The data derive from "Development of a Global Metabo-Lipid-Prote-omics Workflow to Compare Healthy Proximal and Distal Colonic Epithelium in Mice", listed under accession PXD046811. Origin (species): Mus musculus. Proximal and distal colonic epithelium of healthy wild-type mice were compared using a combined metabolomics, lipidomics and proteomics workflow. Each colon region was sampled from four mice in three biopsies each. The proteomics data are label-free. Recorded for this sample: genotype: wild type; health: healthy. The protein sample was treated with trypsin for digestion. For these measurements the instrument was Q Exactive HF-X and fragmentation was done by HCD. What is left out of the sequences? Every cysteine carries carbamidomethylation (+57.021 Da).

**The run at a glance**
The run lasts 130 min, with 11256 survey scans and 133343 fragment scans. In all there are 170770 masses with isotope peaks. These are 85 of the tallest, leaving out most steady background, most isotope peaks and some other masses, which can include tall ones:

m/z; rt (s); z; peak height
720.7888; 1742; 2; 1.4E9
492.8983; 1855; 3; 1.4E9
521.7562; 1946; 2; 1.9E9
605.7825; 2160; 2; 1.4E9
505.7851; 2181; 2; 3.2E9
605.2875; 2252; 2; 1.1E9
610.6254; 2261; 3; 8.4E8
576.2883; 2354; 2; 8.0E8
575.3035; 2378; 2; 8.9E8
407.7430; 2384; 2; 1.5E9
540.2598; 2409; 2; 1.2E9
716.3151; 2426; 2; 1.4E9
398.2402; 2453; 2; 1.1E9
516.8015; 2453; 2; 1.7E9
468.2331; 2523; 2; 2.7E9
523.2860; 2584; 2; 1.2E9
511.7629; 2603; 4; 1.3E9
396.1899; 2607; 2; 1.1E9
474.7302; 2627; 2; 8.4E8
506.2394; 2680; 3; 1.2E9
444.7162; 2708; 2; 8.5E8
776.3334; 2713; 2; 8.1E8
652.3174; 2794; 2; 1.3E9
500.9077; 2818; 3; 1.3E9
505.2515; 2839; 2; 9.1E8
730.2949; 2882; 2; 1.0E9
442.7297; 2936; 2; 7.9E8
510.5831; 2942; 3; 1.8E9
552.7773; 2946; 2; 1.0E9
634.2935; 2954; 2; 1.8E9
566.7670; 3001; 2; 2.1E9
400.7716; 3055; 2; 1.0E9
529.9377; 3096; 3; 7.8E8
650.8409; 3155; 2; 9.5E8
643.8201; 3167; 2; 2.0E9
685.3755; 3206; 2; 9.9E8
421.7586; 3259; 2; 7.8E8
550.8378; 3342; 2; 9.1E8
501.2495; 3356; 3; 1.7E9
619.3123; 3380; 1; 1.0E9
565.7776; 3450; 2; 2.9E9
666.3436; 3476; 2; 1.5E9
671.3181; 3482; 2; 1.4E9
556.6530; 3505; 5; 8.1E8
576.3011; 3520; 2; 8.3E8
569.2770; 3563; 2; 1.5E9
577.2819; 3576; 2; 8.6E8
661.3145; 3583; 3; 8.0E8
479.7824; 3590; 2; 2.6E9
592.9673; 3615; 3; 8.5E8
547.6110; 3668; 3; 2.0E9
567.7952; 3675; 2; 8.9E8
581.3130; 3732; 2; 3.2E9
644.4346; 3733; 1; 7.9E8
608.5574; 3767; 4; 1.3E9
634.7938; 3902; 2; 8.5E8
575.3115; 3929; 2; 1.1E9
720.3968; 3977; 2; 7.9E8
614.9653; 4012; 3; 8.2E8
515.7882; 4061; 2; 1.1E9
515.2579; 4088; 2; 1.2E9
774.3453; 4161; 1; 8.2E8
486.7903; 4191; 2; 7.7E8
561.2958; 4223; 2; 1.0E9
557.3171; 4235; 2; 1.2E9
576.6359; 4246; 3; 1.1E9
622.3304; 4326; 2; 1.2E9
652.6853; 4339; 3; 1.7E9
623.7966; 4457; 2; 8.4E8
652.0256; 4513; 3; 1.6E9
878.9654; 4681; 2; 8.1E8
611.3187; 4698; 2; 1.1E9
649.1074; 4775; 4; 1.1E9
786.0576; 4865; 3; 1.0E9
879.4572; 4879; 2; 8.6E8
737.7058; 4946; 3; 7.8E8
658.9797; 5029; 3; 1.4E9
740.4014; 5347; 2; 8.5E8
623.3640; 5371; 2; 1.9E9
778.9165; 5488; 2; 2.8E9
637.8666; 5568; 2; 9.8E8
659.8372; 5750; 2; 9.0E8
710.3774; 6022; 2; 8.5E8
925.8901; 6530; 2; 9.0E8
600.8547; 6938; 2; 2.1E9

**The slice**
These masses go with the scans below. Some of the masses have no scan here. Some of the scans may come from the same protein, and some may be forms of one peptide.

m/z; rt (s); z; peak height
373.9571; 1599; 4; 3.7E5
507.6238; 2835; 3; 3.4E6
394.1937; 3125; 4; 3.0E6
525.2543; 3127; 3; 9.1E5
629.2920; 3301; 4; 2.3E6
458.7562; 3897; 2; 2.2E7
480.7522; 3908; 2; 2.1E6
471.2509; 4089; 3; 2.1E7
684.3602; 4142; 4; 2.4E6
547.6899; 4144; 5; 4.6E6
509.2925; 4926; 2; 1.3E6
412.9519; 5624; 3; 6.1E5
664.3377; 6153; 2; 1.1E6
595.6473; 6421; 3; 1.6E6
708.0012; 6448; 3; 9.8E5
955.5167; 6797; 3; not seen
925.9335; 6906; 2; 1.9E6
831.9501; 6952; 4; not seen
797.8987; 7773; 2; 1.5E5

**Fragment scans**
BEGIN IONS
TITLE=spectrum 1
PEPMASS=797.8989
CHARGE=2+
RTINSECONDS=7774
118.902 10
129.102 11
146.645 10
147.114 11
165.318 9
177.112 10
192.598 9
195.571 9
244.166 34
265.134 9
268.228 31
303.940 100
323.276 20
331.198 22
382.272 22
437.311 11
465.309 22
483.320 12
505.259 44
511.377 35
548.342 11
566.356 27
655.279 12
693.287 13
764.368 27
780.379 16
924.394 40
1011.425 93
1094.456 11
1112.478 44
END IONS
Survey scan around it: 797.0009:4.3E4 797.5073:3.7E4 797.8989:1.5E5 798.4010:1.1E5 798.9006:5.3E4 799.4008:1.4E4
Candidate: (myr)-GNTTSCCVSSSPK (90%)
From: Cyclin-Y (Ccny, Q8BGU5)
Peaks accounted for:
m/z 1011.43: y9
m/z 505.26: y5
m/z 1112.48: y10
m/z 924.39: y8
m/z 244.17: y2
m/z 268.23: b1
m/z 566.36: b4-H2O
m/z 764.37: y7
m/z 331.20: y3
m/z 382.27: b2
m/z 465.31: b3-H2O
m/z 655.28: y12-H2O 2+
m/z 483.32: b3
m/z 1094.46: y10-H2O
m/z 147.11: y1
m/z 129.10: y1-H2O

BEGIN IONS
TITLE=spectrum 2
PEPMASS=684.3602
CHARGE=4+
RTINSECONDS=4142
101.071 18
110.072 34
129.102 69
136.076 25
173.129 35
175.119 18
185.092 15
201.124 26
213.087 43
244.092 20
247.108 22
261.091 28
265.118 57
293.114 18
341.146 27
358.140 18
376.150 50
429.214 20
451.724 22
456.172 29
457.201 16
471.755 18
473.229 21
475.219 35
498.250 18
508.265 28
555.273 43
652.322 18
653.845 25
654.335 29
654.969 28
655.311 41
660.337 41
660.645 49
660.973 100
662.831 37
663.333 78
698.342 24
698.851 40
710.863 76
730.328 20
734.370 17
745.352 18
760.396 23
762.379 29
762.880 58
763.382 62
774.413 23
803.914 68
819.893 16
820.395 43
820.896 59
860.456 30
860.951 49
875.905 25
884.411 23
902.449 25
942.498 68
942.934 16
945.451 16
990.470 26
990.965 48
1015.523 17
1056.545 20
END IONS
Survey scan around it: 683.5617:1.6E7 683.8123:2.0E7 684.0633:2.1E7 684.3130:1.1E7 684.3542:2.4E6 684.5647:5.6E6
Candidate: FKHSSTDVLLSVTGEQYGRPISGQK (90%)
From: Stromal cell-derived factor 2 (Sdf2, Q9DCT5)
Peaks accounted for:
m/z 710.86: y13 2+
m/z 129.10: y1-H2O
m/z 803.91: y15 2+
m/z 860.95: y16 2+ 13C
m/z 660.34: y12 2+
m/z 110.07: immonium H
m/z 860.46: y16 2+
m/z 508.27: b9 2+
m/z 136.08: immonium Y
m/z 760.40: y14 2+
m/z 451.72: b8 2+
m/z 101.07: immonium Q
m/z 1015.52: b9
Likely interfering peptide: SDKWIDIHNPATNEVVGR, 3+, precursor 684.35. Ions: y1 175.12, b6 745.35, y7 774.41, y9 942.50, y10 1056.55

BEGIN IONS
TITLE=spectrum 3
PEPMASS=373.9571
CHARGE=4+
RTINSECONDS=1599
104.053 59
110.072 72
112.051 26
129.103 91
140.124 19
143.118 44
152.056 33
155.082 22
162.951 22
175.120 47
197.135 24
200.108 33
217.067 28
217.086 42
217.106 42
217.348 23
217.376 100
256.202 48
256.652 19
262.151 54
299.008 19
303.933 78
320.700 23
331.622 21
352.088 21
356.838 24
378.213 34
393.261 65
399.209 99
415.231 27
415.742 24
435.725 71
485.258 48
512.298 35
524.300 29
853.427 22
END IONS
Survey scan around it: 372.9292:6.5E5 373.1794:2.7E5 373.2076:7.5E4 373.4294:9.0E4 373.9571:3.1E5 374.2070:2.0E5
Candidate: LK(me)HMVDDKIHSR (85%) or another sequence or form (15%)
From: DNA-directed RNA polymerase II subunit RPB2 (Polr2b, Q8CFI7)
Peaks accounted for:
m/z 399.21: y3
m/z 110.07: immonium H
m/z 435.73: y7 2+
m/z 393.26: b3
m/z 104.05: immonium M
m/z 262.15: y2
m/z 485.26: y8 2+
m/z 256.20: b2
m/z 175.12: y1
m/z 512.30: y4
m/z 378.21: y6 2+
m/z 200.11: y3 2+
m/z 524.30: b4
m/z 197.14: b3 2+
m/z 320.70: y5 2+
m/z 853.43: b7
m/z 256.65: y4 2+

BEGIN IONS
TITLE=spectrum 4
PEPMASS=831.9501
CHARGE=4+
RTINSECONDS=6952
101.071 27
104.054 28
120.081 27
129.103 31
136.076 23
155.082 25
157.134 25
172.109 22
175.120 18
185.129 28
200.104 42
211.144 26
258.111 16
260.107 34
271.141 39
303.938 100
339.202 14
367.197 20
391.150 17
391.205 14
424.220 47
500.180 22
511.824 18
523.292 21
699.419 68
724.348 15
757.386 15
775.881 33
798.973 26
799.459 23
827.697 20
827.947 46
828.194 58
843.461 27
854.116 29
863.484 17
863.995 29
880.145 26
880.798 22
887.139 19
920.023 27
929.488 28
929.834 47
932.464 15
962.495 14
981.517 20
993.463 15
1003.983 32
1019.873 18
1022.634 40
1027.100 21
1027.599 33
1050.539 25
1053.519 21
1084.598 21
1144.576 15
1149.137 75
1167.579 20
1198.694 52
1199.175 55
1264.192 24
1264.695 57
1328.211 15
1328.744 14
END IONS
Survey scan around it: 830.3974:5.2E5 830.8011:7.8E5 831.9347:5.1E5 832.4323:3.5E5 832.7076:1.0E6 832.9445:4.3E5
Candidate: (pyro)-QAALGVM(ox)QMVEDTLIEHAHTKPLLPSQLVR (75%) or (pyro)-QAALGVMQM(ox)VEDTLIEHAHTKPLLPSQLVR (15%)
From: Insulin-degrading enzyme (Ide, Q9JHR7)
Peaks accounted for under the best match:
m/z 1149.14: y20 2+
m/z 699.42: y6
m/z 828.19: p-NH3 4+ 13C2
m/z 1264.70: y22 2+ 13C
m/z 424.22: b5
m/z 827.95: p-NH3 4+ 13C
m/z 1022.63: y9
m/z 1027.60: y18 2+ 13C
m/z 104.05: immonium M
m/z 101.07: immonium Q
m/z 920.02: y16 2+
m/z 798.97: y14 2+
m/z 155.08: a2
m/z 1264.19: y22 2+
m/z 799.46: y21 3+
m/z 1027.10: y18 2+
m/z 523.29: b6
m/z 1084.60: y19 2+
m/z 827.70: p-NH3 4+
m/z 367.20: b4
m/z 511.82: y9 2+
m/z 175.12: y1
m/z 863.48: y15 2+
m/z 1328.21: y23 2+
m/z 339.20: a4

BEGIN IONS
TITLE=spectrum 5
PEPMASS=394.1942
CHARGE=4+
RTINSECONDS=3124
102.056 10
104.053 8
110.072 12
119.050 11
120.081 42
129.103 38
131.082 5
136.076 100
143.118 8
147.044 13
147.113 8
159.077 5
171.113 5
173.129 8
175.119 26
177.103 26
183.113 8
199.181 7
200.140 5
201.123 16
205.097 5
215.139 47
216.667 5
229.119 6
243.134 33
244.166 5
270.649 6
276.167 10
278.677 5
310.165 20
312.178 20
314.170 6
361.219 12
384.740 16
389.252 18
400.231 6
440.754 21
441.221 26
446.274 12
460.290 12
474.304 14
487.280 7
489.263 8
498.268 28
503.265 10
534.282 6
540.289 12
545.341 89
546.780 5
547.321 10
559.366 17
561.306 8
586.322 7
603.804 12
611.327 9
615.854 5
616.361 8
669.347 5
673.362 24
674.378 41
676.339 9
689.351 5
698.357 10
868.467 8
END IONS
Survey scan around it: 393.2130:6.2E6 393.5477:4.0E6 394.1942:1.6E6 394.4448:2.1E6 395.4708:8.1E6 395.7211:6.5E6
Candidate: YGFNSHGLSAVEHR (99%)
From: Dihydroorotate dehydrogenase (quinone), mitochondrial (Dhodh, O35435)
Peaks accounted for:
m/z 136.08: immonium Y
m/z 120.08: immonium F
m/z 175.12: y1
m/z 441.22: y3
m/z 312.18: y2
m/z 110.07: immonium H
m/z 603.80: y11 2+
m/z 540.29: y4
m/z 503.27: y9 2+
m/z 698.36: y6
m/z 102.06: immonium E
m/z 611.33: y5
m/z 868.47: y8
m/z 270.65: y4 2+
m/z 546.78: y10 2+
Likely interfering peptide: LEALSVR, 2+, precursor 394.24. Ions: b2 243.13, b3 314.17, y3 361.22, y4 474.30, y5 545.34

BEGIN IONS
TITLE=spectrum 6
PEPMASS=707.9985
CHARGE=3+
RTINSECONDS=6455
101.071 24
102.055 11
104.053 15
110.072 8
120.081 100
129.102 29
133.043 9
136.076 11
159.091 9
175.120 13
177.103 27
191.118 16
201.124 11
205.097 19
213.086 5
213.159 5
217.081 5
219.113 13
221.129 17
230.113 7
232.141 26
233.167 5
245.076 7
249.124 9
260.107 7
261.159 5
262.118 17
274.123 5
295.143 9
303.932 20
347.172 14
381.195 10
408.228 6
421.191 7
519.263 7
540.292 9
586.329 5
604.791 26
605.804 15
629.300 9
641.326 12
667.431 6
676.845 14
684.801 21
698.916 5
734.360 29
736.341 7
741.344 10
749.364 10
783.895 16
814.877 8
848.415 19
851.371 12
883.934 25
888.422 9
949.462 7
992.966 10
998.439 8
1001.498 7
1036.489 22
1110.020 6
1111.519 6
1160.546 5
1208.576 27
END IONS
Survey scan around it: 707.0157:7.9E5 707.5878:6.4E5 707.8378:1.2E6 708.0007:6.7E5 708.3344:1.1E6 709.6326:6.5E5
Candidate: FAQFFLCPLFDASCKDR (99%)
From: a variant or close relative of Insulin-degrading enzyme (Ide, Q9JHR7)
Peaks accounted for:
m/z 120.08: immonium F
m/z 1208.58: y10
m/z 604.79: y10 2+
m/z 101.07: immonium Q
m/z 684.80: y11 2+
m/z 191.12: a2
m/z 347.17: b3
m/z 219.11: b2
m/z 175.12: y1
m/z 851.37: y7
m/z 741.34: y12 2+
m/z 133.04: immonium C(cam)
m/z 888.42: y14 2+
m/z 814.88: y13 2+
m/z 998.44: y8
m/z 736.34: y6
m/z 421.19: internal-FLC
m/z 1111.52: y9
m/z 408.23: internal-FFL

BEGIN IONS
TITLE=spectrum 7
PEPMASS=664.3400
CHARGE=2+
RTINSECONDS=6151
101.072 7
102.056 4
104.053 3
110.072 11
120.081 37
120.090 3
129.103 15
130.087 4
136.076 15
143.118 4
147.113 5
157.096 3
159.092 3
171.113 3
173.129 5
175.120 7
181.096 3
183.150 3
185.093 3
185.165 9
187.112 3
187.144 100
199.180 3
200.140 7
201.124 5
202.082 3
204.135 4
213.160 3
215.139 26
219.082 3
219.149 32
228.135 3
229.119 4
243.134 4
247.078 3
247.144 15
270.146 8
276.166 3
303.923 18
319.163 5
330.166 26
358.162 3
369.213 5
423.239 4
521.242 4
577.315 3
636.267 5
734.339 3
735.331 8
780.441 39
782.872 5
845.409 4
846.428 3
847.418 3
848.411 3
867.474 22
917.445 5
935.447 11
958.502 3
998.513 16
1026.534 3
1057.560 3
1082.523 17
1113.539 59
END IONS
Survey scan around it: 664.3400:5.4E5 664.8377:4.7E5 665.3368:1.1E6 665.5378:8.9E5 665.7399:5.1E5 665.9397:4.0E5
Candidate: TIDMSPFLFTR (99%)
From: FAD-dependent oxidoreductase domain-containing protein 1 (Foxred1, Q3TQB2)
Peaks accounted for:
m/z 187.14: a2
m/z 1113.54: y9
m/z 780.44: y6
m/z 120.08: immonium F
m/z 330.17: b3
m/z 215.14: b2
m/z 867.47: y7
m/z 998.51: y8
m/z 175.12: y1
m/z 201.12: internal-ID-CO
m/z 229.12: internal-ID
m/z 423.24: y3
m/z 157.10: internal-SP-CO
m/z 276.17: y2
m/z 219.08: internal-MS
m/z 104.05: immonium M
m/z 185.09: internal-SP

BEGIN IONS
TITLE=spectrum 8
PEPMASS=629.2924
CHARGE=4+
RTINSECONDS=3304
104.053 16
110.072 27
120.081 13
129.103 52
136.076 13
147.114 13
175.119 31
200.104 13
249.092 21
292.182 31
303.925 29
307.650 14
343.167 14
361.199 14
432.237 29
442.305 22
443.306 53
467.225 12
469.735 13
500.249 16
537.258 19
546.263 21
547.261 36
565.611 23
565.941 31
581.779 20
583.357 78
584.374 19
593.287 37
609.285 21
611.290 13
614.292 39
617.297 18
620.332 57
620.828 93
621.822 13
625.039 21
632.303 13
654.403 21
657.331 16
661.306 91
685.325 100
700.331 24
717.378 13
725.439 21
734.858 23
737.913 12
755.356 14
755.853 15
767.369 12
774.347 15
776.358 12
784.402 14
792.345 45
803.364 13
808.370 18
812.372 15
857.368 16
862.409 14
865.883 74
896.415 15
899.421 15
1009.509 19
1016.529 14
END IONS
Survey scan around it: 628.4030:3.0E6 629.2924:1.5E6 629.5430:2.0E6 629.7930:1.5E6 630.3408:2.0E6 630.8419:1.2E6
Candidate: DREVNAVDSEHEKNVMNDAWR (99%)
From: Insulin-degrading enzyme (Ide, Q9JHR7)
Peaks accounted for:
m/z 685.33: b6
m/z 661.31: y5
m/z 865.88: y14 2+
m/z 792.35: y6
m/z 614.29: b5
m/z 547.26: y4
m/z 175.12: y1
m/z 432.24: y3
m/z 110.07: immonium H
m/z 700.33: y11 2+
m/z 625.04: p-NH3 4+
m/z 808.37: y13 2+
m/z 857.37: y14-NH3 2+
m/z 500.25: b4
m/z 104.05: immonium M
m/z 657.33: a6
m/z 899.42: b8
m/z 755.85: y12-H2O 2+
m/z 812.37: b14 2+
m/z 774.35: y6-H2O
m/z 784.40: b7
m/z 343.17: b6 2+
m/z 755.36: b13 2+
m/z 361.20: y2
m/z 307.65: b5 2+
m/z 803.36: b14-H2O 2+
m/z 467.23: y11 3+
m/z 767.37: b7-NH3

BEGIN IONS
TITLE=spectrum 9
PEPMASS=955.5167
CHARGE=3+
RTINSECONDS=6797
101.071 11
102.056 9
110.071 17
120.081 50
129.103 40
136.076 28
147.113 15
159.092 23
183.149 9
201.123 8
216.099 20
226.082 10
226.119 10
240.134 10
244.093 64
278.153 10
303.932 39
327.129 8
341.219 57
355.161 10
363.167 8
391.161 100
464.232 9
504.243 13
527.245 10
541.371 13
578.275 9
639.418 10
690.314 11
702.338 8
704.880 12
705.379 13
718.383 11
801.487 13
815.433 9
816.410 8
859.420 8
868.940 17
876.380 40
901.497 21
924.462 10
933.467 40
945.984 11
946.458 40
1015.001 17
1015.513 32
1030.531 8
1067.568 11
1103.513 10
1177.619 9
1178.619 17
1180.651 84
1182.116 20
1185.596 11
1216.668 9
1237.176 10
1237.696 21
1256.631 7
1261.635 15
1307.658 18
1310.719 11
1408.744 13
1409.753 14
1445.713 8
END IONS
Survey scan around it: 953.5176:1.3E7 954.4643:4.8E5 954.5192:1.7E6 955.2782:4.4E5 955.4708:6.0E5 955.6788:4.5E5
Candidate: NEFIPTNFEILSLEKDATPYPALIK selected as M+1 (90%)
From: Insulin-degrading enzyme (Ide, Q9JHR7)
Peaks accounted for:
m/z 391.16: b3
m/z 1180.65: y21 2+
m/z 244.09: b2
m/z 120.08: immonium F
m/z 129.10: y1-H2O
m/z 136.08: immonium Y
m/z 216.10: a2
m/z 147.11: y1
m/z 801.49: y7
m/z 541.37: y5
m/z 504.24: b4
m/z 1310.72: y23 2+
m/z 945.98: b16 2+
m/z 226.08: b2-H2O
m/z 1237.18: y22 2+
m/z 102.06: immonium E
m/z 363.17: a3

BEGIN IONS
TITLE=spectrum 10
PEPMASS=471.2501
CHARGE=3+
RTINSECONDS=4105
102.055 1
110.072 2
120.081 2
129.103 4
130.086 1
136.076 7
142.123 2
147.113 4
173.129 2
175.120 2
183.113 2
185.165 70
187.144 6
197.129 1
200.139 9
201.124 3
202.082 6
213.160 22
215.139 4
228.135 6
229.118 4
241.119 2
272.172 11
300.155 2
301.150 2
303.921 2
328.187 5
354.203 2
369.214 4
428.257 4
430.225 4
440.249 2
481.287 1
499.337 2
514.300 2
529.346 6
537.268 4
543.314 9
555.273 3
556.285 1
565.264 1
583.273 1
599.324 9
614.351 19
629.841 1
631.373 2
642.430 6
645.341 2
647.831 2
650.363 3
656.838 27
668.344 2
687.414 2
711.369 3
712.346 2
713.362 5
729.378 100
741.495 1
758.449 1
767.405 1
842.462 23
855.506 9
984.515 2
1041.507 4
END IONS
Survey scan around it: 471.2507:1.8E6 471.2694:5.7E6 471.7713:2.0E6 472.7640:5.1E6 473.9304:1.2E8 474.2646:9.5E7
Candidate: TTPVSSRDHQRK (40%) or another sequence or form (60%)
From: Sp110 nuclear body protein (Sp110, Q8BVK9), if the peptide is right
Peaks accounted for:
m/z 729.38: b7
m/z 147.11: y1
m/z 129.10: y1-H2O
m/z 555.27: b10 2+
m/z 711.37: b7-H2O
m/z 110.07: immonium H
m/z 300.16: b3
m/z 130.09: y1-NH3

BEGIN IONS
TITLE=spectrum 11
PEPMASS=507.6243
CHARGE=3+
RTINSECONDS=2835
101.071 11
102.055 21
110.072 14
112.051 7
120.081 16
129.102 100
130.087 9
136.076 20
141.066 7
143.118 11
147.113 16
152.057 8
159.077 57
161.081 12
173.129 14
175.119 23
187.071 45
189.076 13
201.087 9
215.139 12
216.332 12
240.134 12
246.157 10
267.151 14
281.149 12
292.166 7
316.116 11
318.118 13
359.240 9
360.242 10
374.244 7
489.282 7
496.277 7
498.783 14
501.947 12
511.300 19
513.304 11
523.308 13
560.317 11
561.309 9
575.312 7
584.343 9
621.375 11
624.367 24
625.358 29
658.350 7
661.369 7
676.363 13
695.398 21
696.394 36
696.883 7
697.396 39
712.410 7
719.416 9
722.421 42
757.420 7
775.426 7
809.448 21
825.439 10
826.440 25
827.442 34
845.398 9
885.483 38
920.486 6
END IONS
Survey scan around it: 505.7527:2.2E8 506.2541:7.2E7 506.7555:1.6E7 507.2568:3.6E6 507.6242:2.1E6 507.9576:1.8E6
Candidate: KAALEAQNALHNIK (99%)
From: CUGBP Elav-like family member 2 (Celf2, Q9Z0H4)
Peaks accounted for:
m/z 129.10: y1-H2O
m/z 826.44: b8
m/z 102.06: immonium E
m/z 809.45: y7
m/z 511.30: y4
m/z 147.11: y1
m/z 110.07: immonium H
m/z 501.95: p-NH3 3+
m/z 513.30: b5
m/z 101.07: immonium Q
m/z 584.34: b6
m/z 130.09: y1-NH3
m/z 661.37: y12 2+
m/z 374.24: y3
m/z 696.88: y13 2+
m/z 712.41: b7
m/z 496.28: b5-NH3
m/z 920.49: y8-NH3

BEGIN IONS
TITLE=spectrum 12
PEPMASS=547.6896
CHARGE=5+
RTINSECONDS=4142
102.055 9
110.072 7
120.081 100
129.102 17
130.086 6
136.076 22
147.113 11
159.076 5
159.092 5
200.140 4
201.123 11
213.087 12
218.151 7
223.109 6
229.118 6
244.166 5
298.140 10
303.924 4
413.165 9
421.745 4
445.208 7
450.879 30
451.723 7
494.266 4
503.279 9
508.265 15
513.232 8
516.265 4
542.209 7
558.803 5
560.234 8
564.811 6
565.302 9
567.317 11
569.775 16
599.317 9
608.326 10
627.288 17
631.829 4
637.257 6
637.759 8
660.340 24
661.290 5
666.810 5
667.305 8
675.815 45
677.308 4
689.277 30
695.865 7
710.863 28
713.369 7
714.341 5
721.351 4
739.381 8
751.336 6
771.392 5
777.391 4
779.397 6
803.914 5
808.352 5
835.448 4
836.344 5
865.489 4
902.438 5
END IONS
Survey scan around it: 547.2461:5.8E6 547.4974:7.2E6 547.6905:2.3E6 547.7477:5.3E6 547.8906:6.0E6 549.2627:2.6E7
Same neutral mass as scan 2, at another charge and at about the same time. Shared peaks include that scan's b8 2+, b9 2+, y12 2+, y13 2+ and y15 2+.
Candidate: FKHSSTDVLLSVTGEQYGRPISGQK (90%)
From: Stromal cell-derived factor 2 (Sdf2, Q9DCT5)
Peaks accounted for:
m/z 120.08: immonium F
m/z 710.86: y13 2+
m/z 660.34: y12 2+
m/z 136.08: immonium Y
m/z 129.10: y1-H2O
m/z 508.27: b9 2+
m/z 147.11: y1
m/z 201.12: internal-LS
m/z 608.33: b11 2+
m/z 503.28: y9 2+
m/z 599.32: b11-H2O 2+
m/z 102.06: immonium E
m/z 110.07: immonium H
m/z 451.72: b8 2+
m/z 130.09: y1-NH3
m/z 564.81: b10 2+
m/z 803.91: y15 2+
m/z 159.08: internal-TG
m/z 902.44: b8
m/z 631.83: y11 2+
m/z 421.75: y8 2+
Likely interfering peptide: FPAEDEFPDLSSHNNHMAK, 4+, precursor 547.25. Ions: y2 218.15, b4 445.21, b5 560.23, b6 689.28, y6 714.34, b7 836.34

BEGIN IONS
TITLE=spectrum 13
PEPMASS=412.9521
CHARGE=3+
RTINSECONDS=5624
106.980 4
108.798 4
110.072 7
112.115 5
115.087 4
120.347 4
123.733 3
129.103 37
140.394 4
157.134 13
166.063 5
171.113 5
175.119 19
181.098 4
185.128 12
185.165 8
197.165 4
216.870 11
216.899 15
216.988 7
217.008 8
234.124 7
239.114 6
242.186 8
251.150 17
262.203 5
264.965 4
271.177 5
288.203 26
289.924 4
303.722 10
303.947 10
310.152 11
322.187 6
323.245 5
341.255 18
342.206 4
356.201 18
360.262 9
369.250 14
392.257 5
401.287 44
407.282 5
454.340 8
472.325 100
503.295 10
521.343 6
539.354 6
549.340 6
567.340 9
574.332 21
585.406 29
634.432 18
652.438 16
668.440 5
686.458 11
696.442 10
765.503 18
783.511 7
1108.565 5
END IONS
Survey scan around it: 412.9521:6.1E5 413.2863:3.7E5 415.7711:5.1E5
Candidate: IKVIPTLALLR (99%)
From: Thioredoxin domain-containing protein 9 (Txndc9, Q9CQ79)
Peaks accounted for:
m/z 472.33: y4
m/z 401.29: y3
m/z 585.41: y5
m/z 288.20: y2
m/z 175.12: y1
m/z 634.43: b6-H2O
m/z 765.50: y7-H2O
m/z 341.26: b3
m/z 652.44: b6
m/z 157.13: internal-LA-CO
m/z 185.13: internal-LA
m/z 686.46: y6
m/z 454.34: b4
m/z 242.19: b2
m/z 783.51: y7
m/z 392.26: y7 2+
m/z 271.18: y2-NH3
m/z 323.25: b3-H2O
m/z 668.44: y6-H2O

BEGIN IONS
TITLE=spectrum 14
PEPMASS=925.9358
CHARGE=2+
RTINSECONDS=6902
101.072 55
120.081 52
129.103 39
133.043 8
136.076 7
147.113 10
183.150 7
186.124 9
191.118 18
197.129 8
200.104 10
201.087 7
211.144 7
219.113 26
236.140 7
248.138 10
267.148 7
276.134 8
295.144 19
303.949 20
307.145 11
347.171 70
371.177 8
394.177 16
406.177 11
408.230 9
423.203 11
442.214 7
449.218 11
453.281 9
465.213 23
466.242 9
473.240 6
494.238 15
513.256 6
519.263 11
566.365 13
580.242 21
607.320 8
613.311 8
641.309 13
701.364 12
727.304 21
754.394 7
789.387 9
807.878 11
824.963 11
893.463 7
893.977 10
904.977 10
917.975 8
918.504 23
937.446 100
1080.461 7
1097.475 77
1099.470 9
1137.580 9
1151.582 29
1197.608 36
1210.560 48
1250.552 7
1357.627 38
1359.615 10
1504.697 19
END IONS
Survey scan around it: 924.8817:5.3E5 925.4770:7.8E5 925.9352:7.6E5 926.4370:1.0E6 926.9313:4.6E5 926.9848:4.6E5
Compared with scan 6, the neutral mass is about 271.12 Da lighter. Shared peaks include that scan's b2 and b3. Shifted by that mass: scan 6's y6 to 465.21 (y4 here), y7 to 580.24 (y5 here), y10 to 937.45 (y8 here).
Candidate: FAQFFLCPLFDASCK (99%)
From: a variant or close relative of Insulin-degrading enzyme (Ide, Q9JHR7)
Peaks accounted for:
m/z 937.45: y8
m/z 1097.48: y9
m/z 347.17: b3
m/z 101.07: immonium Q
m/z 120.08: immonium F
m/z 1210.56: y10
m/z 129.10: y1-H2O
m/z 1357.63: y11
m/z 219.11: b2
m/z 465.21: y4
m/z 727.30: y6
m/z 580.24: y5
m/z 1504.70: y12
m/z 295.14: internal-FF
m/z 191.12: a2
m/z 394.18: y3
m/z 494.24: b4
m/z 641.31: b5
m/z 307.15: y2
m/z 807.88: y13-H2O 2+
m/z 423.20: internal-QFF
m/z 147.11: y1
m/z 248.14: internal-QF-CO
m/z 200.10: internal-AQ
m/z 466.24: a4
m/z 408.23: internal-FFL
m/z 276.13: internal-QF
m/z 613.31: a5
m/z 371.18: internal-LCP
m/z 133.04: immonium C(cam)
m/z 754.39: b6
m/z 267.15: internal-FF-CO
m/z 211.14: internal-PL
m/z 183.15: internal-PL-CO
m/z 473.24: internal-PLFD

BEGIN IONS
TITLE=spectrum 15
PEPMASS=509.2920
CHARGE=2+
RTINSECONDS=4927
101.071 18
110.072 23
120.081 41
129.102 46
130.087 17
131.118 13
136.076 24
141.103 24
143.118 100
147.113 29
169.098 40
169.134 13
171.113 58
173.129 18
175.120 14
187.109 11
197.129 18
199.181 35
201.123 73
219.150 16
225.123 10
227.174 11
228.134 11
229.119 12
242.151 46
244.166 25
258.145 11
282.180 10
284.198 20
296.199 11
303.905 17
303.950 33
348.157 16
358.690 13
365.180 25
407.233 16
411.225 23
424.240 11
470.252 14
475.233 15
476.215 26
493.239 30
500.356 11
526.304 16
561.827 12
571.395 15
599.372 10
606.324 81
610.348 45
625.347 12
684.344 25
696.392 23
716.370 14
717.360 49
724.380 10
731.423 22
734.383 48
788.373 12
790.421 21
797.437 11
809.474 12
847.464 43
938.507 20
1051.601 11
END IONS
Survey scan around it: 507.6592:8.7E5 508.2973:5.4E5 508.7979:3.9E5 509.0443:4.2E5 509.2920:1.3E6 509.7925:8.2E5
Candidate: GLLQLQW(diox)K (90%)
From: Mitochondrial import receptor subunit TOM70 (Tomm70, Q9CZW5)
Peaks accounted for:
m/z 143.12: a2
m/z 606.32: y4
m/z 171.11: b2
m/z 717.36: y5-NH3
m/z 734.38: y5
m/z 129.10: y1-H2O
m/z 847.46: y6
m/z 493.24: y3
m/z 147.11: y1
m/z 476.22: y3-NH3
m/z 365.18: y2
m/z 284.20: b3
m/z 101.07: immonium Q
m/z 130.09: y1-NH3
m/z 348.16: y2-NH3
m/z 475.23: y3-H2O
m/z 424.24: y6 2+

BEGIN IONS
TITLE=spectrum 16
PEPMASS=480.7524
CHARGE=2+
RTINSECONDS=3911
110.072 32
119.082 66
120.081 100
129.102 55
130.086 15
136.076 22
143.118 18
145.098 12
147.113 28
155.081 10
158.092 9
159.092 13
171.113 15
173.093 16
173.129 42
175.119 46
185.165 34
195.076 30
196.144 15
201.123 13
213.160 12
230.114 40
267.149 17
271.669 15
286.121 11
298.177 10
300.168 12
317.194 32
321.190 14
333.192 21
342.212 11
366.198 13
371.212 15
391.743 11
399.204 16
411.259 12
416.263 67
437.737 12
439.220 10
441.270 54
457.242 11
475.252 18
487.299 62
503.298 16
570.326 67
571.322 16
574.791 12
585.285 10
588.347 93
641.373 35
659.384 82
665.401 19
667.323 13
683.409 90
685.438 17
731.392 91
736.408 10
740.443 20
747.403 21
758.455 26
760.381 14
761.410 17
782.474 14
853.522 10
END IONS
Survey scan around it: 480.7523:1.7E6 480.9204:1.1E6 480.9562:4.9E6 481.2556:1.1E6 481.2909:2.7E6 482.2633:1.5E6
Candidate: TQPMGLWK (90%)
From: Alpha-methylacyl-CoA racemase (Amacr, O09174)
Peaks accounted for:
m/z 731.39: y6
m/z 129.10: y1-H2O
m/z 230.11: b2
m/z 147.11: y1
m/z 333.19: y2
m/z 503.30: y4
m/z 130.09: y1-NH3
m/z 366.20: y6 2+
m/z 159.09: immonium W
Likely interfering peptide: SGKSPILVATAVAAR, 3+, precursor 480.96. Ions: y1 175.12, y3 317.19, y4 416.26, b5 457.24, y5 487.30, b6 570.33, y6 588.35, y7 659.38, b7 683.41, y8 758.46, b8 782.47

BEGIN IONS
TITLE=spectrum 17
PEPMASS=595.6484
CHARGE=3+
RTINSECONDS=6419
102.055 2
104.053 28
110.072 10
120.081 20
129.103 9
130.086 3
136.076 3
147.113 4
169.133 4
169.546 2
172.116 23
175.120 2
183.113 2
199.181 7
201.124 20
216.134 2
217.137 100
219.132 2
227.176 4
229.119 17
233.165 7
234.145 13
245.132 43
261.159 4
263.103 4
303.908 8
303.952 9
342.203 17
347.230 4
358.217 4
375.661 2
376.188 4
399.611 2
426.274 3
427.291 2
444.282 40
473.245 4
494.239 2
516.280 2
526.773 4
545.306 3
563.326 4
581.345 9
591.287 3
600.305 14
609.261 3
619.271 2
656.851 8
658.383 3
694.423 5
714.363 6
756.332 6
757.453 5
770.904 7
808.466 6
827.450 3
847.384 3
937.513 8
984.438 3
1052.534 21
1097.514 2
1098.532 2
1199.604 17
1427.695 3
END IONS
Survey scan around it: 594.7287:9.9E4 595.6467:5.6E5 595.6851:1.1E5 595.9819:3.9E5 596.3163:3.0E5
Candidate: MLLDIFDENLHPLSK (99%)
From: Cyclin-Y (Ccny, Q8BGU5)
Peaks accounted for:
m/z 217.14: a2
m/z 245.13: b2
m/z 444.28: y4
m/z 104.05: immonium M
m/z 1052.53: y9
m/z 201.12: internal-LS
m/z 120.08: immonium F
m/z 342.20: internal-LLD
m/z 1199.60: y10
m/z 229.12: internal-LD
m/z 600.31: y10 2+
m/z 234.15: y2
m/z 110.07: immonium H
m/z 129.10: y1-H2O
m/z 581.35: y5
m/z 656.85: y11 2+
m/z 937.51: y8
m/z 233.17: internal-IF-CO
m/z 770.90: y13 2+
m/z 199.18: internal-LL-CO
m/z 808.47: y7
m/z 714.36: y12 2+
m/z 694.42: y6
m/z 526.77: y9 2+
m/z 147.11: y1
m/z 358.22: b3
m/z 563.33: y5-H2O
m/z 263.10: internal-FD
m/z 473.25: b4
m/z 347.23: y3
m/z 376.19: internal-DIF
m/z 261.16: internal-IF
m/z 227.18: internal-LL
m/z 827.45: y14 2+
m/z 130.09: y1-NH3
m/z 426.27: y4-H2O
m/z 102.06: immonium E
m/z 183.11: internal-LS-H2O
m/z 216.13: y2-H2O
m/z 494.24: internal-ENLH

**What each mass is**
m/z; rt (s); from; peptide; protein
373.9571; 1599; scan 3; LK(me)HMVDDKIHSR; Polr2b
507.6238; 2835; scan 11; KAALEAQNALHNIK; Celf2
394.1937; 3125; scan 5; YGFNSHGLSAVEHR; Dhodh
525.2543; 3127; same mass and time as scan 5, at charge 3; YGFNSHGLSAVEHR; Dhodh
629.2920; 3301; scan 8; DREVNAVDSEHEKNVMNDAWR; Ide
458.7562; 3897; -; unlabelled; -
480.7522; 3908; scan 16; TQPMGLWK; Amacr
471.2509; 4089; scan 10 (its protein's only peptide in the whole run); TTPVSSRDHQRK (only a guess); Sp110, if the peptide is right (rests on one peptide)
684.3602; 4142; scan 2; FKHSSTDVLLSVTGEQYGRPISGQK; Sdf2
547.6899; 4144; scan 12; FKHSSTDVLLSVTGEQYGRPISGQK; Sdf2
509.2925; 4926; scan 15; GLLQLQW(diox)K; Tomm70
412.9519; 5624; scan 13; IKVIPTLALLR; Txndc9
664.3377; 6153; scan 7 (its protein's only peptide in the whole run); TIDMSPFLFTR; Foxred1 (rests on one peptide)
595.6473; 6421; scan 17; MLLDIFDENLHPLSK; Ccny
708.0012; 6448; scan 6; FAQFFLCPLFDASCKDR; a variant or close relative of Ide
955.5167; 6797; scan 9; NEFIPTNFEILSLEKDATPYPALIK selected as M+1; Ide
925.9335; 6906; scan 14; FAQFFLCPLFDASCK; a variant or close relative of Ide
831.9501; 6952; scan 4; (pyro)-QAALGVM(ox)QMVEDTLIEHAHTKPLLPSQLVR (site uncertain); Ide
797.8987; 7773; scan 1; (myr)-GNTTSCCVSSSPK; Ccny

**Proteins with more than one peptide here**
- Scans 1 and 17: 2 peptides of Cyclin-Y (Ccny, Q8BGU5). These scans cover residues 2-14 and 140-154 of its 341 residues.
- Scans 4, 6, 8, 9 and 14: 5 peptides of Insulin-degrading enzyme (Ide, Q9JHR7) or of its close relatives.